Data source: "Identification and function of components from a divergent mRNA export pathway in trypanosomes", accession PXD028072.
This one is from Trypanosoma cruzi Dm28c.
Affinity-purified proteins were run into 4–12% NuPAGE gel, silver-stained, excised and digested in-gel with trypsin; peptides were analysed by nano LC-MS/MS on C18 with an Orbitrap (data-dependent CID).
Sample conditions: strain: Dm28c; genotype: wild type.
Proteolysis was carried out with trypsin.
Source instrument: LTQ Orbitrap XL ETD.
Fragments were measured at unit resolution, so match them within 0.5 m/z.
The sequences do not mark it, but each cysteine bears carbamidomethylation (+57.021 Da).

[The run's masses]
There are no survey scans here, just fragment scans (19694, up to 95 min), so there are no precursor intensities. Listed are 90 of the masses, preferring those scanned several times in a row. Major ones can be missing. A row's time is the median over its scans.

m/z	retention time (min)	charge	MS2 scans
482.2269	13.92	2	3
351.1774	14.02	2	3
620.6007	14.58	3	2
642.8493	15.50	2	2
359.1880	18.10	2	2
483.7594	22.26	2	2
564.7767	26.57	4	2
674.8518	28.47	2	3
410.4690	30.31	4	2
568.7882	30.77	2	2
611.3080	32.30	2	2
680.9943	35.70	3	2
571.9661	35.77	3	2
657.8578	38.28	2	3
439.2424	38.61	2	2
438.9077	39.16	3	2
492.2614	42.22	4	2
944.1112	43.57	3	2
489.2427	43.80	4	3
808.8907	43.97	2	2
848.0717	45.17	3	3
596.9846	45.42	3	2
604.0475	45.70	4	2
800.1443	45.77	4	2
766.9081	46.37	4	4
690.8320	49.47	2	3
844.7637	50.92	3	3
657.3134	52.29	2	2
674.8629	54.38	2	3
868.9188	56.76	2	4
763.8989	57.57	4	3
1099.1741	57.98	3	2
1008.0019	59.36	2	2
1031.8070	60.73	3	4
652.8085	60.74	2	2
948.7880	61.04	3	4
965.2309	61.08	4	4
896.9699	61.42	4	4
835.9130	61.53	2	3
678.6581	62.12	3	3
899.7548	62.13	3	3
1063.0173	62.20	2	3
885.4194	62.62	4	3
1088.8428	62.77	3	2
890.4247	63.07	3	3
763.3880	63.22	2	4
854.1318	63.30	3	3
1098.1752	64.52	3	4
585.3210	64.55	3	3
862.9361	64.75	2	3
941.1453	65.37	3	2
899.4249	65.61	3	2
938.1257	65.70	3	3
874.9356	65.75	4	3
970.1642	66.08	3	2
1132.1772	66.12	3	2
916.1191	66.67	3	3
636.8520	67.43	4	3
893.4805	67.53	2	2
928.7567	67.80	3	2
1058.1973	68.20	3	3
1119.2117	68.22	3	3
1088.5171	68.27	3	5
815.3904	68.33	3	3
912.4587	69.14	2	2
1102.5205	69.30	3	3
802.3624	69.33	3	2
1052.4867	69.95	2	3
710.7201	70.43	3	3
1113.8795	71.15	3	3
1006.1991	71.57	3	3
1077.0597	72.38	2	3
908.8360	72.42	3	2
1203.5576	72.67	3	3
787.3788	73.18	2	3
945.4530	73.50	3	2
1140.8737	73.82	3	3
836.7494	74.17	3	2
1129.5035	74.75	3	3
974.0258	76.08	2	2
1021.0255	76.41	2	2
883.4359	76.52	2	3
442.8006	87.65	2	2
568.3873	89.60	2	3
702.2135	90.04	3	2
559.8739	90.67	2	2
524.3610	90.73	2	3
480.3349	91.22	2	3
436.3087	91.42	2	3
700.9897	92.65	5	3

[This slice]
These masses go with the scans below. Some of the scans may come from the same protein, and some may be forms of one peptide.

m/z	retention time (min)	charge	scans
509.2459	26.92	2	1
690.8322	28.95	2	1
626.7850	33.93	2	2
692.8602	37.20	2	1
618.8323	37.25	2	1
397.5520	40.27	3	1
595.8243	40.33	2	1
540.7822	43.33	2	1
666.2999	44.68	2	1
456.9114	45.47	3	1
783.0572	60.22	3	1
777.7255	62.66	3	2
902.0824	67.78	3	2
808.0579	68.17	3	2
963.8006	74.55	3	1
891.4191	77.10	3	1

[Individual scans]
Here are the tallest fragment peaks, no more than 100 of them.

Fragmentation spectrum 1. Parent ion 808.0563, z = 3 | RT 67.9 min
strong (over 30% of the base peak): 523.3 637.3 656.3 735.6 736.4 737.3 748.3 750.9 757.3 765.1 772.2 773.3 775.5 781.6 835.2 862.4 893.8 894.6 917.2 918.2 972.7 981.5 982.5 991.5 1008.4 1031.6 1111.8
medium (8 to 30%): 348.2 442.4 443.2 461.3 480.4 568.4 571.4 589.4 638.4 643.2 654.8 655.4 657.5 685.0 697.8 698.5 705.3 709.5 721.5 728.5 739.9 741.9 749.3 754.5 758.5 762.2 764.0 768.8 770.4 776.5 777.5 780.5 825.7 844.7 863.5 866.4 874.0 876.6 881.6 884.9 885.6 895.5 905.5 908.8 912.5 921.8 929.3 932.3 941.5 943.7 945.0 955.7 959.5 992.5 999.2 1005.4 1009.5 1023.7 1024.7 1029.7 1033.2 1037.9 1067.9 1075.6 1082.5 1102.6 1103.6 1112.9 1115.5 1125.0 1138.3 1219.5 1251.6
Ion assignments: 523.3 (y4) | 637.3 (y5 +N) | 736.4 (y6 +V) | 1008.4 (y9 +NSA) | 750.9 (y13++) | 981.5 (y16++ +QWF) | 1037.9 (y17++ +I) | 1111.8 (y18++ +F) | 348.2 (b3 +TVF) | 461.3 (b4 +I) | 589.4 (b5 +Q) | 775.5 (b6 +W) | 1251.6 (b10) | 765.1 (b12++ +YN) | 893.8 (b15++ +SAV) | 905.5 (b7-NH3) | 638.4 (y5 13C) | 737.3 (y6 13C) | 776.5 (b6 13C) | 1009.5 (y9 13C)
Suggested sequence: TVFIQWFNQSYNSAVNYANR 0.99

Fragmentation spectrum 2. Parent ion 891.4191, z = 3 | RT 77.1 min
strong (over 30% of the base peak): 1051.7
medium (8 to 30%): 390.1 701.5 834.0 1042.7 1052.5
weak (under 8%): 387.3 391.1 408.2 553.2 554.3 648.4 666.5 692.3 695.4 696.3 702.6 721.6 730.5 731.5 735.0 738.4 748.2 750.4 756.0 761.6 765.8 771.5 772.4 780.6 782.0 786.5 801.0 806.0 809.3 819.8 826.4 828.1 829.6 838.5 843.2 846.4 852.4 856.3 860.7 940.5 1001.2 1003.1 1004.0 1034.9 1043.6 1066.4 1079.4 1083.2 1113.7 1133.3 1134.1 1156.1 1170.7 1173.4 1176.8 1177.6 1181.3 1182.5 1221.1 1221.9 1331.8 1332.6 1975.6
Ion assignments: 666.5 (y11++) | 1003.1 (y17++) | 1051.7 (y18++ +P) | 701.5 (y18+++) | 1133.3 (y19++ +Y) | 1176.8 (y20++ +S) | 834.0 (y21+++ +F) | 1042.7 (y18-H2O++) | 695.4 (y18-H2O+++) | 390.1 (b3-H2O) | 553.2 (b4-H2O) | 748.2 (b6-NH3) | 391.1 (b3-H2O 13C) | 554.3 (b4-H2O 13C)
Suggested sequence: [+42.0106]-MFSYPPFSLTKPMYDTDTYIGR 0.99

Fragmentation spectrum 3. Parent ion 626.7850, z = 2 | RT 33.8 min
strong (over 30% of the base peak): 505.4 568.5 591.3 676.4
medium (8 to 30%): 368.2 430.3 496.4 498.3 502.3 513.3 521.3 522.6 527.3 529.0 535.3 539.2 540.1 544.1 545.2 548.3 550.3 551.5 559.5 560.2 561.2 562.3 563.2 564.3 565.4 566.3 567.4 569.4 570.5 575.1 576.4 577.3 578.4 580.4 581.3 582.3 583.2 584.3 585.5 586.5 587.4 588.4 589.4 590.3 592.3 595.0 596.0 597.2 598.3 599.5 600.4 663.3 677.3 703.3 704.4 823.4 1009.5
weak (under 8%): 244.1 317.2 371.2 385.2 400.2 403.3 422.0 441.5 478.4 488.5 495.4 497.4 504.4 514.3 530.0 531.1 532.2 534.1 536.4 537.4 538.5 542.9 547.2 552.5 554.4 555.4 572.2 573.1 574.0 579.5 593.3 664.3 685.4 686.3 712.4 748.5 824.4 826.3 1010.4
Ion assignments: 317.2 (y3 +GLK) | 502.3 (y5 +GQ) | 589.4 (y6 +S) | 676.4 (y7 +S) | 823.4 (y8 +M[+15.9949]) | 1009.5 (y9 +W) | 505.4 (y9++) | 244.1 (b2 +NE) | 430.3 (b3 +W) | 577.3 (b4 +M[+15.9949]) | 572.2 (y6-NH3) | 560.2 (b4-NH3) | 677.3 (y7 13C) | 824.4 (y8 13C) | 1010.4 (y9 13C)
Suggested sequence: NEWM[+15.9949]SSGQGLK 0.99

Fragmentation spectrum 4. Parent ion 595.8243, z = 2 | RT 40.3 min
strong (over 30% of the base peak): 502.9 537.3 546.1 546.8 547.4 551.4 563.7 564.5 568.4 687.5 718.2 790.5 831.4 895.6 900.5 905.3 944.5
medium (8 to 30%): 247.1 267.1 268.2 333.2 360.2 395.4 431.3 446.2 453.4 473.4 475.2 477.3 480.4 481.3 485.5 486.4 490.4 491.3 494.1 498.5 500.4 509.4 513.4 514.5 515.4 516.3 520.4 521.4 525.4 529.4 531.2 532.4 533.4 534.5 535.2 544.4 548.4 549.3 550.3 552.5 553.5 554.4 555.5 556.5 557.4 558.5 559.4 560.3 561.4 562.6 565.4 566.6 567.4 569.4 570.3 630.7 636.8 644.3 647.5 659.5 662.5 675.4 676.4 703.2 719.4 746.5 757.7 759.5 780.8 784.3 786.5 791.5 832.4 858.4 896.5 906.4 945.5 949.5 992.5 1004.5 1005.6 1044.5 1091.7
Ion assignments: 333.2 (y2 +WK) | 446.2 (y3 +L) | 547.4 (y4 +T) | 675.4 (y5 +K) | 790.5 (y6 +D) | 905.3 (y7 +D) | 453.4 (y7++) | 1004.5 (y8 +V) | 502.9 (y8++) | 1091.7 (y9 +S) | 546.1 (y9++) | 644.3 (b6) | 858.4 (b8 +TL) | 1044.5 (b9 +W) | 676.4 (y5 13C) | 791.5 (y6 13C) | 906.4 (y7 13C) | 1005.6 (y8 13C)
Suggested sequence: VSVDDKTLWK 0.99

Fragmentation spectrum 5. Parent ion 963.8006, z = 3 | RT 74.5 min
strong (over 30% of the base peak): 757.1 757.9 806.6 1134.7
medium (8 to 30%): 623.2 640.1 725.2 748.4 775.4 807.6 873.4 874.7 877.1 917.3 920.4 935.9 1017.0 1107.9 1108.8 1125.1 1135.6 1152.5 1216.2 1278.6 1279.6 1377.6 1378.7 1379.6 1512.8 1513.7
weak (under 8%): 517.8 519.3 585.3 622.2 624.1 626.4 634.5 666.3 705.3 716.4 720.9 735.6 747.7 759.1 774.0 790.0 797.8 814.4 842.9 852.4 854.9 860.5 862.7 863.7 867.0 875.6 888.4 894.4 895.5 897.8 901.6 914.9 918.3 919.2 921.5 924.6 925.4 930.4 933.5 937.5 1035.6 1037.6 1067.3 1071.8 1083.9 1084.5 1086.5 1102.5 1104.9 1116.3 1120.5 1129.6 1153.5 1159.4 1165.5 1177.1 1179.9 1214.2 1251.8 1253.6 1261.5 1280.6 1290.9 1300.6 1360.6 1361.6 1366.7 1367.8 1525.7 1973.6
Ion assignments: 519.3 (y5) | 873.4 (y9) | 1512.8 (y14) | 757.1 (y14++) | 806.6 (y15++ +V) | 623.2 (b5) | 1165.5 (b10) | 1278.6 (b11 +I) | 640.1 (b11++) | 1377.6 (b12 +V) | 1125.1 (y21-H2O++) | 1261.5 (b11-NH3) | 1360.6 (b12-NH3) | 1361.6 (b12-NH3 13C)
Suggested sequence: MCAFLPMNSLIVPFM[+15.9949]M[+15.9949]TPGTVSSVAR 0.90

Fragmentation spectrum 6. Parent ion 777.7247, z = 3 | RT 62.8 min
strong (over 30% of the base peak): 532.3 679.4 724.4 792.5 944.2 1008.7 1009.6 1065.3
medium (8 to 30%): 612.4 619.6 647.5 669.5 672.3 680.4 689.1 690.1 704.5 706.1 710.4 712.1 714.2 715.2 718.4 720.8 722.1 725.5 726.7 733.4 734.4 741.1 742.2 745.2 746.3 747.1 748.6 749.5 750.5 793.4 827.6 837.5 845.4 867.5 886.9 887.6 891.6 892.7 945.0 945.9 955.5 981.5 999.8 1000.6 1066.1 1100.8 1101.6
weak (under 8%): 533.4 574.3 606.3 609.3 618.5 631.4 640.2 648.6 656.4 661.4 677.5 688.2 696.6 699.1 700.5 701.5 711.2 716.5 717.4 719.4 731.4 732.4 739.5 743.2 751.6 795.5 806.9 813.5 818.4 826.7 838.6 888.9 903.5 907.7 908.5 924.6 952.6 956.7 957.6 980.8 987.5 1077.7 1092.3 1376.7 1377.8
Ion assignments: 532.3 (y4) | 679.4 (y5 +F) | 792.5 (y6 +I) | 891.6 (y7 +V) | 1077.7 (y9 +GE) | 1376.7 (y12 +PTT) | 689.1 (y12++) | 806.9 (y14++ +VH) | 886.9 (y15++ +C) | 944.2 (y16++ +N) | 1008.7 (y17++ +E) | 1065.3 (y18++ +I) | 1100.8 (y19++ +A) | 818.4 (b7) | 955.5 (b8 +H) | 656.4 (b12++) | 720.8 (b13++ +E) | 661.4 (y5-H2O) | 647.5 (b12-H2O++) | 533.4 (y4 13C) | 680.4 (y5 13C) | 793.4 (y6 13C) | 892.7 (y7 13C) | 1377.8 (y12 13C)
Suggested sequence: MAIENCVHPTTGEVIFPLFR 0.99

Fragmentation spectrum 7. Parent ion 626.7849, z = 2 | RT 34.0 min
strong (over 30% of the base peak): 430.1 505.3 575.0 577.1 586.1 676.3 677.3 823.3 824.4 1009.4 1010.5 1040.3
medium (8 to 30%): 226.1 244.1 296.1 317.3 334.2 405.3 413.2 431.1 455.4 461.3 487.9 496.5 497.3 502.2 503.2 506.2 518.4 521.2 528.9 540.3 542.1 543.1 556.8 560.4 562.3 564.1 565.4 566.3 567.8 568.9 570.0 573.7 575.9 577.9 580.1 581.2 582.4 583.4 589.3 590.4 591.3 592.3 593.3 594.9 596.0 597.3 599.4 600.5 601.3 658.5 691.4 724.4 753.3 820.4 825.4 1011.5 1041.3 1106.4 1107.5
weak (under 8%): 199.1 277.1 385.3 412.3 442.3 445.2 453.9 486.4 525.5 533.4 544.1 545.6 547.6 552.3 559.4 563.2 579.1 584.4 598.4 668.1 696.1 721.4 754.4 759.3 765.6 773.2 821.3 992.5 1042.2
The same precursor as scan 3 and at about the same time. Recurring here: that scan's b4, y3, y5, y6, y7, y8, y9 and y9++.
Ion assignments: 317.3 (y3 +GLK) | 445.2 (y4 +Q) | 502.2 (y5 +G) | 589.3 (y6 +S) | 676.3 (y7 +S) | 823.3 (y8 +M[+15.9949]) | 1009.4 (y9 +W) | 505.3 (y9++) | 570.0 (y10++ +E) | 244.1 (b2 +NE) | 430.1 (b3 +W) | 577.1 (b4 +M[+15.9949]) | 1106.4 (b10) | 992.5 (y9-NH3) | 226.1 (b2-H2O) | 413.2 (b3-NH3) | 431.1 (b3 13C) | 590.4 (y6 13C) | 677.3 (y7 13C) | 824.4 (y8 13C) | 1010.5 (y9 13C)
Suggested sequence: NEWM[+15.9949]SSGQGLK 0.99

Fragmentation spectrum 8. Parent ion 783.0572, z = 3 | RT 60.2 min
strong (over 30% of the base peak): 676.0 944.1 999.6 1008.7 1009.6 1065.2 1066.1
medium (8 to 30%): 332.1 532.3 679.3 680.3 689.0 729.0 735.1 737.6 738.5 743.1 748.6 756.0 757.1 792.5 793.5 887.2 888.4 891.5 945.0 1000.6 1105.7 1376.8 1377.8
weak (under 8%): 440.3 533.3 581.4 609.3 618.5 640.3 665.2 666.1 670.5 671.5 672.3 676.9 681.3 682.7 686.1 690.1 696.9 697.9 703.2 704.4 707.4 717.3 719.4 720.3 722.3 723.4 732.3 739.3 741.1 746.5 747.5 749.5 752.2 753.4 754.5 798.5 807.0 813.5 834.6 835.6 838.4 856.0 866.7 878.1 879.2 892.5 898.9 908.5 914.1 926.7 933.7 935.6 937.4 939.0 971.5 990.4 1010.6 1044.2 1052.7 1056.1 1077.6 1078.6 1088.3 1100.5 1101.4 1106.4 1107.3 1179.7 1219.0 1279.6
Against scan 6, the neutral mass is about 16.00 Da heavier. Recurring here: scan 6's y9, y12, y12++, y14++, y15++, y16++, y17++ and y18++. Moved by the same mass, divided by the ion's charge: that scan's b8 to 971.5, b13++ to 729.0.
Ion assignments: 532.3 (y4) | 679.3 (y5 +F) | 792.5 (y6 +I) | 891.5 (y7 +V) | 1077.6 (y9 +GE) | 1279.6 (y11 +TT) | 1376.8 (y12 +P) | 689.0 (y12++) | 807.0 (y14++ +VH) | 887.2 (y15++ +C) | 944.1 (y16++ +N) | 1008.7 (y17++ +E) | 1065.2 (y18++ +I) | 332.1 (b3 +M[+15.9949]AI) | 735.1 (b6 +ENC) | 971.5 (b8 +VH) | 729.0 (b13++) | 908.5 (b16++ +VIF) | 748.6 (y13-H2O++) | 999.6 (y17-H2O++) | 717.3 (b6-H2O) | 533.3 (y4 13C) | 793.5 (y6 13C) | 892.5 (y7 13C) | 1078.6 (y9 13C) | 1377.8 (y12 13C)
Suggested sequence: M[+15.9949]AIENCVHPTTGEVIFPLFR 0.99

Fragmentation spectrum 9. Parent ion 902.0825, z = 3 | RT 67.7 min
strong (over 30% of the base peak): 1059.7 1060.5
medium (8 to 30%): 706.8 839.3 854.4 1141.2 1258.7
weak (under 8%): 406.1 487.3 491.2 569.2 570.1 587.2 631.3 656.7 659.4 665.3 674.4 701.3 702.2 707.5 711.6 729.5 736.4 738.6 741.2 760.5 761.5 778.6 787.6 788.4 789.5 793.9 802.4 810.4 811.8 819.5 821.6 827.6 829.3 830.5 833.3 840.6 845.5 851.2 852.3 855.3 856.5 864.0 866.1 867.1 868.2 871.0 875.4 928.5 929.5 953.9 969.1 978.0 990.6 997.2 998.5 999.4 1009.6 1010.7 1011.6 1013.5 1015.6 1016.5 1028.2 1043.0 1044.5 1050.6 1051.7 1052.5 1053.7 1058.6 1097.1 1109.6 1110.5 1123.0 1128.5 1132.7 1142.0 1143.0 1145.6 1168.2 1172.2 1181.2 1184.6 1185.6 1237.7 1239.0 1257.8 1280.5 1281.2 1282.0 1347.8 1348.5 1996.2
Ion assignments: 845.5 (y14++) | 1059.7 (y18++) | 706.8 (y18+++) | 1141.2 (y19++ +Y) | 1184.6 (y20++ +S) | 839.3 (y21+++ +F) | 928.5 (b7) | 1015.6 (b8 +S) | 1050.6 (y18-H2O++) | 406.1 (b3-H2O) | 569.2 (b4-H2O) | 1110.5 (b9-H2O) | 570.1 (b4-H2O 13C) | 929.5 (b7 13C)
Suggested sequence: [+42.0106]-M[+15.9949]FSYPPFSLTKPM[+15.9949]YDTDTYIGR 0.99

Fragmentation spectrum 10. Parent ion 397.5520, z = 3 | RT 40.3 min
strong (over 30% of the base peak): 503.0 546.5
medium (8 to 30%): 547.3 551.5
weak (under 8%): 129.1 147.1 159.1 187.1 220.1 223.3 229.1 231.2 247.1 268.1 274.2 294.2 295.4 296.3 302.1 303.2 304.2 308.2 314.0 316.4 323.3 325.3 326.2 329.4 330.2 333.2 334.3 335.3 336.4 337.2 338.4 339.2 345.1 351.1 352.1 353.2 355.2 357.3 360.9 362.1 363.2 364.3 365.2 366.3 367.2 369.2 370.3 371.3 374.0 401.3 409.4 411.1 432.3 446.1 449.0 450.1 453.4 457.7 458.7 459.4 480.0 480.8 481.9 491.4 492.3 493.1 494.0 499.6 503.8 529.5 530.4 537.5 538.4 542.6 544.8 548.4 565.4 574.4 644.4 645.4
Same neutral mass as scan 4, at another charge and at about the same time. Recurring here: scan 4's y2, y3, y7++, y8++ and y9++.
Ion assignments: 333.2 (y2 +WK) | 446.1 (y3 +L) | 338.4 (y5++ +KT) | 453.4 (y7++ +DD) | 503.0 (y8++ +V) | 546.5 (y9++ +S) | 187.1 (b2 +VS)
Suggested sequence: VSVDDKTLWK 0.99

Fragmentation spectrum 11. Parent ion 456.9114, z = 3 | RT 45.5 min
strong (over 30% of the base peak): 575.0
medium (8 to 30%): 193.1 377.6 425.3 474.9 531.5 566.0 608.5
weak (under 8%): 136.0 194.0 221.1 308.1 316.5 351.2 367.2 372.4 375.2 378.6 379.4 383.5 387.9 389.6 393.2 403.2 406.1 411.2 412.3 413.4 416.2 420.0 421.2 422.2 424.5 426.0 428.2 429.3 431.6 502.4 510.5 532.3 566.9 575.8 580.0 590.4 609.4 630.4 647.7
Ion assignments: 389.6 (y7++) | 425.3 (y8++ +A) | 474.9 (y9++ +V) | 531.5 (y10++ +L) | 575.0 (y11++ +S) | 221.1 (b2 +GY) | 421.2 (b4 +SL) | 566.0 (y11-H2O++) | 377.6 (y11-H2O+++) | 193.1 (a2) | 136.0 (immonium Y)
Suggested sequence: GYSLVAGMDSLKK 0.99

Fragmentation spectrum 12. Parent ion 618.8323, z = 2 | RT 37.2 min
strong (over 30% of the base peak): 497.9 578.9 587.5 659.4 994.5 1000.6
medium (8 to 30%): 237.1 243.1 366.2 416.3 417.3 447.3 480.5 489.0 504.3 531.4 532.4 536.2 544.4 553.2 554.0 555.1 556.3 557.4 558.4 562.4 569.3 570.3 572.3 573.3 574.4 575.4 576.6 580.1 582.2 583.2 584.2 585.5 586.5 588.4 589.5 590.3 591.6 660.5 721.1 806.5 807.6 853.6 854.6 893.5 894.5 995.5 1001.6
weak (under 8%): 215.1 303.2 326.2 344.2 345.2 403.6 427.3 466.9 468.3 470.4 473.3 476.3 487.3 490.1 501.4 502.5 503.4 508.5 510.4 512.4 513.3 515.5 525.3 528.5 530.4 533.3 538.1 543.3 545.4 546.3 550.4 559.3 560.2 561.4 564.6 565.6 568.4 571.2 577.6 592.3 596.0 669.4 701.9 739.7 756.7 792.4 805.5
Ion assignments: 303.2 (y2 +KR) | 416.3 (y3 +L) | 531.4 (y4 +D) | 659.4 (y5 +Q) | 806.5 (y6 +F) | 893.5 (y7 +S) | 447.3 (y7++) | 994.5 (y8 +T) | 497.9 (y8++) | 562.4 (y9++ +E) | 243.1 (b2 +LE) | 344.2 (b3 +T) | 513.3 (y4-H2O) | 326.2 (b3-H2O) | 560.2 (b5-H2O) | 215.1 (a2) | 417.3 (y3 13C) | 660.5 (y5 13C) | 807.6 (y6 13C) | 894.5 (y7 13C) | 995.5 (y8 13C)
Suggested sequence: LETSFQDLKR 0.99

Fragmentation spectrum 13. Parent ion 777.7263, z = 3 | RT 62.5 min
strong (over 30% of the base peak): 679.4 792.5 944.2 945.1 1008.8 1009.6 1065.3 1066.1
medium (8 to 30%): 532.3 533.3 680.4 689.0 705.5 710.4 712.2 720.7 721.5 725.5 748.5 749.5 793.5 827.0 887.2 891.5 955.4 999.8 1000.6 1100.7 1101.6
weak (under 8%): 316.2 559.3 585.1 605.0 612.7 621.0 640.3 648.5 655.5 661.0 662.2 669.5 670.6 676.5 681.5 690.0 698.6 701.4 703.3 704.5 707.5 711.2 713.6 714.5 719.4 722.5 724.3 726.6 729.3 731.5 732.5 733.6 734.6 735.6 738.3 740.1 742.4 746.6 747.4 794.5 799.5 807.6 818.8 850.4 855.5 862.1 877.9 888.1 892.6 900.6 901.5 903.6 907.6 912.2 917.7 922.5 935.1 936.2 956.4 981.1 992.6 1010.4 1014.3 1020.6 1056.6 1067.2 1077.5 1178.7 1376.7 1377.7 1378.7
Same precursor as scan 6 and at about the same time. Recurring here: that scan's y9, y12, y12++, y15++, y16++, y17++, y18++ and y19++.
Ion assignments: 532.3 (y4) | 679.4 (y5 +F) | 792.5 (y6 +I) | 891.5 (y7 +V) | 1020.6 (y8 +E) | 1077.5 (y9 +G) | 1178.7 (y10 +T) | 640.3 (y11++ +T) | 1376.7 (y12 +P) | 689.0 (y12++) | 887.2 (y15++ +CVH) | 944.2 (y16++ +N) | 1008.8 (y17++ +E) | 1065.3 (y18++ +I) | 710.4 (y18+++) | 1100.7 (y19++ +A) | 316.2 (b3 +MAI) | 559.3 (b5 +EN) | 719.4 (b6 +C) | 955.4 (b8 +VH) | 720.7 (b13++) | 827.0 (b15++ +VI) | 748.5 (y13-H2O++) | 712.2 (b13-H2O++ or b13-NH3++) | 999.8 (y17-H2O++ or y17-NH3++) | 533.3 (y4 13C) | 680.4 (y5 13C) | 793.5 (y6 13C) | 892.6 (y7 13C) | 956.4 (b8 13C) | 1377.7 (y12 13C)
Suggested sequence: MAIENCVHPTTGEVIFPLFR 0.99

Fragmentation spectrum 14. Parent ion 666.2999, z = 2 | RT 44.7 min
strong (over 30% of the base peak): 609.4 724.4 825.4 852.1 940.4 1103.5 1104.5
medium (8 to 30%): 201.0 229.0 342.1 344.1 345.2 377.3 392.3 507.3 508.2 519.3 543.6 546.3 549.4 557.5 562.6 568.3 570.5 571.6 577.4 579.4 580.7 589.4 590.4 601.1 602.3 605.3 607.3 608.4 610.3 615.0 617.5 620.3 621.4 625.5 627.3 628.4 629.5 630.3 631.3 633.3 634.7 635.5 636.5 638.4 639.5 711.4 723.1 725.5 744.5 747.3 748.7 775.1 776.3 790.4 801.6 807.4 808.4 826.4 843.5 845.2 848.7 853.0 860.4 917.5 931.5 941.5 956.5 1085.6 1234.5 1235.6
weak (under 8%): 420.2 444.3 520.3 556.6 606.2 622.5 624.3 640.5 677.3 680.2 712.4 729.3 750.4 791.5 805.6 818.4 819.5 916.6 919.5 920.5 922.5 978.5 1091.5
Ion assignments: 345.2 (y3 +IGR) | 508.2 (y4 +Y) | 609.4 (y5 +T) | 724.4 (y6 +D) | 825.4 (y7 +T) | 940.4 (y8 +D) | 1103.5 (y9 +Y) | 1234.5 (y10 +M) | 229.0 (b2 +PM) | 392.3 (b3 +Y) | 507.3 (b4 +D) | 723.1 (b6 +TD) | 807.4 (y7-H2O) | 922.5 (y8-H2O) | 610.3 (y5 13C) | 725.5 (y6 13C) | 826.4 (y7 13C) | 941.5 (y8 13C) | 1104.5 (y9 13C) | 1235.6 (y10 13C)
Suggested sequence: PMYDTDTYIGR 0.99

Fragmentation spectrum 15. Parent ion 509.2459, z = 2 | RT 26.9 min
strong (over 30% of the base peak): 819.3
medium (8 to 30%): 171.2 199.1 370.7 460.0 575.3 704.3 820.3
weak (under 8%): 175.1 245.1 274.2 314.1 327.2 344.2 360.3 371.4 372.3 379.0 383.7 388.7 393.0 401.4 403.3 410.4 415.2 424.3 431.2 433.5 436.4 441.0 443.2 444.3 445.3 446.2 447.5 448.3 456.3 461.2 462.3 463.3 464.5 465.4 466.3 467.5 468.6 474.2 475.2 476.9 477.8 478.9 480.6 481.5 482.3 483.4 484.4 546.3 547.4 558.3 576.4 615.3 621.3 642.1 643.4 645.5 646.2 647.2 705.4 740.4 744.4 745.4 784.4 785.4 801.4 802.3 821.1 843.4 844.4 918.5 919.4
Ion assignments: 274.2 (y2 +VR) | 403.3 (y3 +E) | 575.3 (y5 +DG) | 704.3 (y6 +E) | 819.3 (y7 +D) | 410.4 (y7++) | 918.5 (y8 +V) | 460.0 (y8++) | 199.1 (b2 +VV) | 314.1 (b3 +D) | 744.4 (b7) | 801.4 (y7-H2O) | 171.2 (a2) | 415.2 (a4) | 576.4 (y5 13C) | 705.4 (y6 13C) | 745.4 (b7 13C) | 820.3 (y7 13C) | 919.4 (y8 13C)
Suggested sequence: VVDEDGEVR 0.99

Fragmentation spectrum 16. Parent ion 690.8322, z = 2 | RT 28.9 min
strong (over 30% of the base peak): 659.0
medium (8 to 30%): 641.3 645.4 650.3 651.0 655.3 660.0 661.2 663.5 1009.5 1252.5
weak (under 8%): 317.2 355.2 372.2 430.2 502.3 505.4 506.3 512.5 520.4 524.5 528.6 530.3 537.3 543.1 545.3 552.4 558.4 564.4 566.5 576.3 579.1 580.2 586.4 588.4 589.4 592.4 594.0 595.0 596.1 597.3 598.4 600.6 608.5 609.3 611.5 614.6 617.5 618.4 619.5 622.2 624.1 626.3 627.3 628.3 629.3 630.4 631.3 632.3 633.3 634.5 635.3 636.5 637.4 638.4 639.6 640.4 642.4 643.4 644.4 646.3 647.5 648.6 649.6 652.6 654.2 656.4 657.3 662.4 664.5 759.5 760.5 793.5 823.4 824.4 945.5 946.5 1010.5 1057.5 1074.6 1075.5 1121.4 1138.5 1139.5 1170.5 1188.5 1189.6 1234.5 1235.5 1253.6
Against scan 3, the neutral mass is about 128.09 Da heavier. Recurring here: that scan's y3, y5, y6, y8 and y9. Moved by the same mass: that scan's b2 to 372.2 (b3 here), b3 to 558.4 (b4 here).
Ion assignments: 317.2 (y3 +GLK) | 502.3 (y5 +GQ) | 589.4 (y6 +S) | 823.4 (y8 +M[+15.9949]S) | 1009.5 (y9 +W) | 1138.5 (y10 +E) | 1252.5 (y11 +N) | 372.2 (b3 +KNE) | 558.4 (b4 +W) | 355.2 (b3-NH3) | 824.4 (y8 13C) | 1010.5 (y9 13C) | 1139.5 (y10 13C) | 1253.6 (y11 13C)
Suggested sequence: KNEWM[+15.9949]SSGQGLK 0.99

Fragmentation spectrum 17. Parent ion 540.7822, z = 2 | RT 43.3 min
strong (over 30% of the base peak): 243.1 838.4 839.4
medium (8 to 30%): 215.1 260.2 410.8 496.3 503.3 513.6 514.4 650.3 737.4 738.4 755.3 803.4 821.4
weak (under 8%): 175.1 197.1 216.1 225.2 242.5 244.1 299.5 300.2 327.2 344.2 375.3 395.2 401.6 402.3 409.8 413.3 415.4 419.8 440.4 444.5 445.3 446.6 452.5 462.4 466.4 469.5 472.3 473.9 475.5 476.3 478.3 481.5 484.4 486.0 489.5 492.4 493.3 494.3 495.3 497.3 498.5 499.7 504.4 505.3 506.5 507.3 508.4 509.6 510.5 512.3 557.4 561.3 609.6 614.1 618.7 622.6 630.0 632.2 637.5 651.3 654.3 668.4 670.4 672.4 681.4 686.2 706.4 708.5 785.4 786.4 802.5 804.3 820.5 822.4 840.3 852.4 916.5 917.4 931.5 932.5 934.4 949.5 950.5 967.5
Relative to scan 12, the neutral mass is about 156.10 Da lighter. Shared peaks include scan 12's b2 and b3. Shifted by that mass: scan 12's y3 to 260.2 (y2 here), y4 to 375.3 (y3 here), y5 to 503.3 (y4 here), y6 to 650.3 (y5 here), y7 to 737.4 (y6 here).
Ion assignments: 260.2 (y2 +LK) | 375.3 (y3 +D) | 503.3 (y4 +Q) | 650.3 (y5 +F) | 737.4 (y6 +S) | 838.4 (y7 +T) | 967.5 (y8 +E) | 243.1 (b2 +LE) | 344.2 (b3 +T) | 706.4 (b6 +SFQ) | 934.4 (b8 +DL) | 820.5 (y7-H2O) | 410.8 (y7-H2O++) | 949.5 (y8-H2O) | 225.2 (b2-H2O) | 413.3 (b4-H2O) | 803.4 (b7-H2O) | 916.5 (b8-H2O) | 215.1 (a2) | 821.4 (b7 or y7-NH3) | 504.4 (y4 13C) | 651.3 (y5 13C) | 738.4 (y6 13C) | 839.4 (y7 13C)
Suggested sequence: LETSFQDLK 0.99

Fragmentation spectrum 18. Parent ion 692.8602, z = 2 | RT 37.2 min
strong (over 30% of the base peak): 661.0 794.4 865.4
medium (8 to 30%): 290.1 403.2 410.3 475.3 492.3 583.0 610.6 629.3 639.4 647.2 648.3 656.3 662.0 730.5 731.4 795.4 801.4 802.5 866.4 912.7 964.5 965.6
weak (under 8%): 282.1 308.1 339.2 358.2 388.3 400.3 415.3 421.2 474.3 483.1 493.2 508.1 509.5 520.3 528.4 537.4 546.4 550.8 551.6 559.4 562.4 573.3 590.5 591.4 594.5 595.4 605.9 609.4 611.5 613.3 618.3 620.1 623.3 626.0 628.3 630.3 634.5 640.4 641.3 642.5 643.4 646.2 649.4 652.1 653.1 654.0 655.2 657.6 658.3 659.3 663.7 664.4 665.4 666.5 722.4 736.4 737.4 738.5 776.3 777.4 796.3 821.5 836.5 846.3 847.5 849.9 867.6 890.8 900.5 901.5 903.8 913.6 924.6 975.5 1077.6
Ion assignments: 388.3 (y3 +LKK) | 475.3 (y4 +S) | 794.4 (y7 +GM[+15.9949]D) | 865.4 (y8 +A) | 964.5 (y9 +V) | 1077.6 (y10 +L) | 583.0 (y11++ +S) | 308.1 (b3 +GYS) | 421.2 (b4 +L) | 520.3 (b5 +V) | 591.4 (b6 +A) | 648.3 (b7 +G) | 776.3 (y7-H2O) | 847.5 (y8-H2O) | 290.1 (b3-H2O) | 403.2 (b4-H2O) | 492.3 (a5) | 866.4 (y8 13C) | 965.6 (y9 13C)
Suggested sequence: GYSLVAGM[+15.9949]DSLKK 0.99

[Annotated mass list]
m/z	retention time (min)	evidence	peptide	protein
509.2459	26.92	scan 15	VVDEDGEVR	Tricarboxylate carrier (V5BCG0)
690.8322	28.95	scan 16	KNEWM[+15.9949]SSGQGLK	Tricarboxylate carrier (V5BCG0)
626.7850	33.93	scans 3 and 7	NEWM[+15.9949]SSGQGLK	Tricarboxylate carrier (V5BCG0)
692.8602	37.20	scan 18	GYSLVAGM[+15.9949]DSLKK	Tricarboxylate carrier (V5BCG0)
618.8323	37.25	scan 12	LETSFQDLKR	Tricarboxylate carrier (V5BCG0)
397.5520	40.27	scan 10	VSVDDKTLWK	Tricarboxylate carrier (V5BCG0)
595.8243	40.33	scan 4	VSVDDKTLWK	Tricarboxylate carrier (V5BCG0)
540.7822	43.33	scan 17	LETSFQDLK	Tricarboxylate carrier (V5BCG0)
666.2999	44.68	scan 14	PMYDTDTYIGR	Tricarboxylate carrier (V5BCG0)
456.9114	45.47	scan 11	GYSLVAGMDSLKK	Tricarboxylate carrier (V5BCG0)
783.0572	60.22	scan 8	M[+15.9949]AIENCVHPTTGEVIFPLFR	Tricarboxylate carrier (V5BCG0)
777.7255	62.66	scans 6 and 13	MAIENCVHPTTGEVIFPLFR	Tricarboxylate carrier (V5BCG0)
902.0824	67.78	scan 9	[+42.0106]-M[+15.9949]FSYPPFSLTKPM[+15.9949]YDTDTYIGR	Tricarboxylate carrier (V5BCG0)
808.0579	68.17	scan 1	TVFIQWFNQSYNSAVNYANR	Tricarboxylate carrier (V5BCG0)
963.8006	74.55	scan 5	MCAFLPMNSLIVPFM[+15.9949]M[+15.9949]TPGTVSSVAR	Tricarboxylate carrier (V5BCG0)
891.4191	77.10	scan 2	[+42.0106]-MFSYPPFSLTKPMYDTDTYIGR	Tricarboxylate carrier (V5BCG0)

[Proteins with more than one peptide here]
- Scans 1, 2, 3, 4, 5, 6, 7, 8, 9, 10, 11, 12, 13, 14, 15, 16, 17 and 18: 12 peptides of Tricarboxylate carrier (TCDM_06214, V5BCG0). These scans cover residues 1-22, 58-67, 70-135, 202-235 and 303-312 of its 327 residues.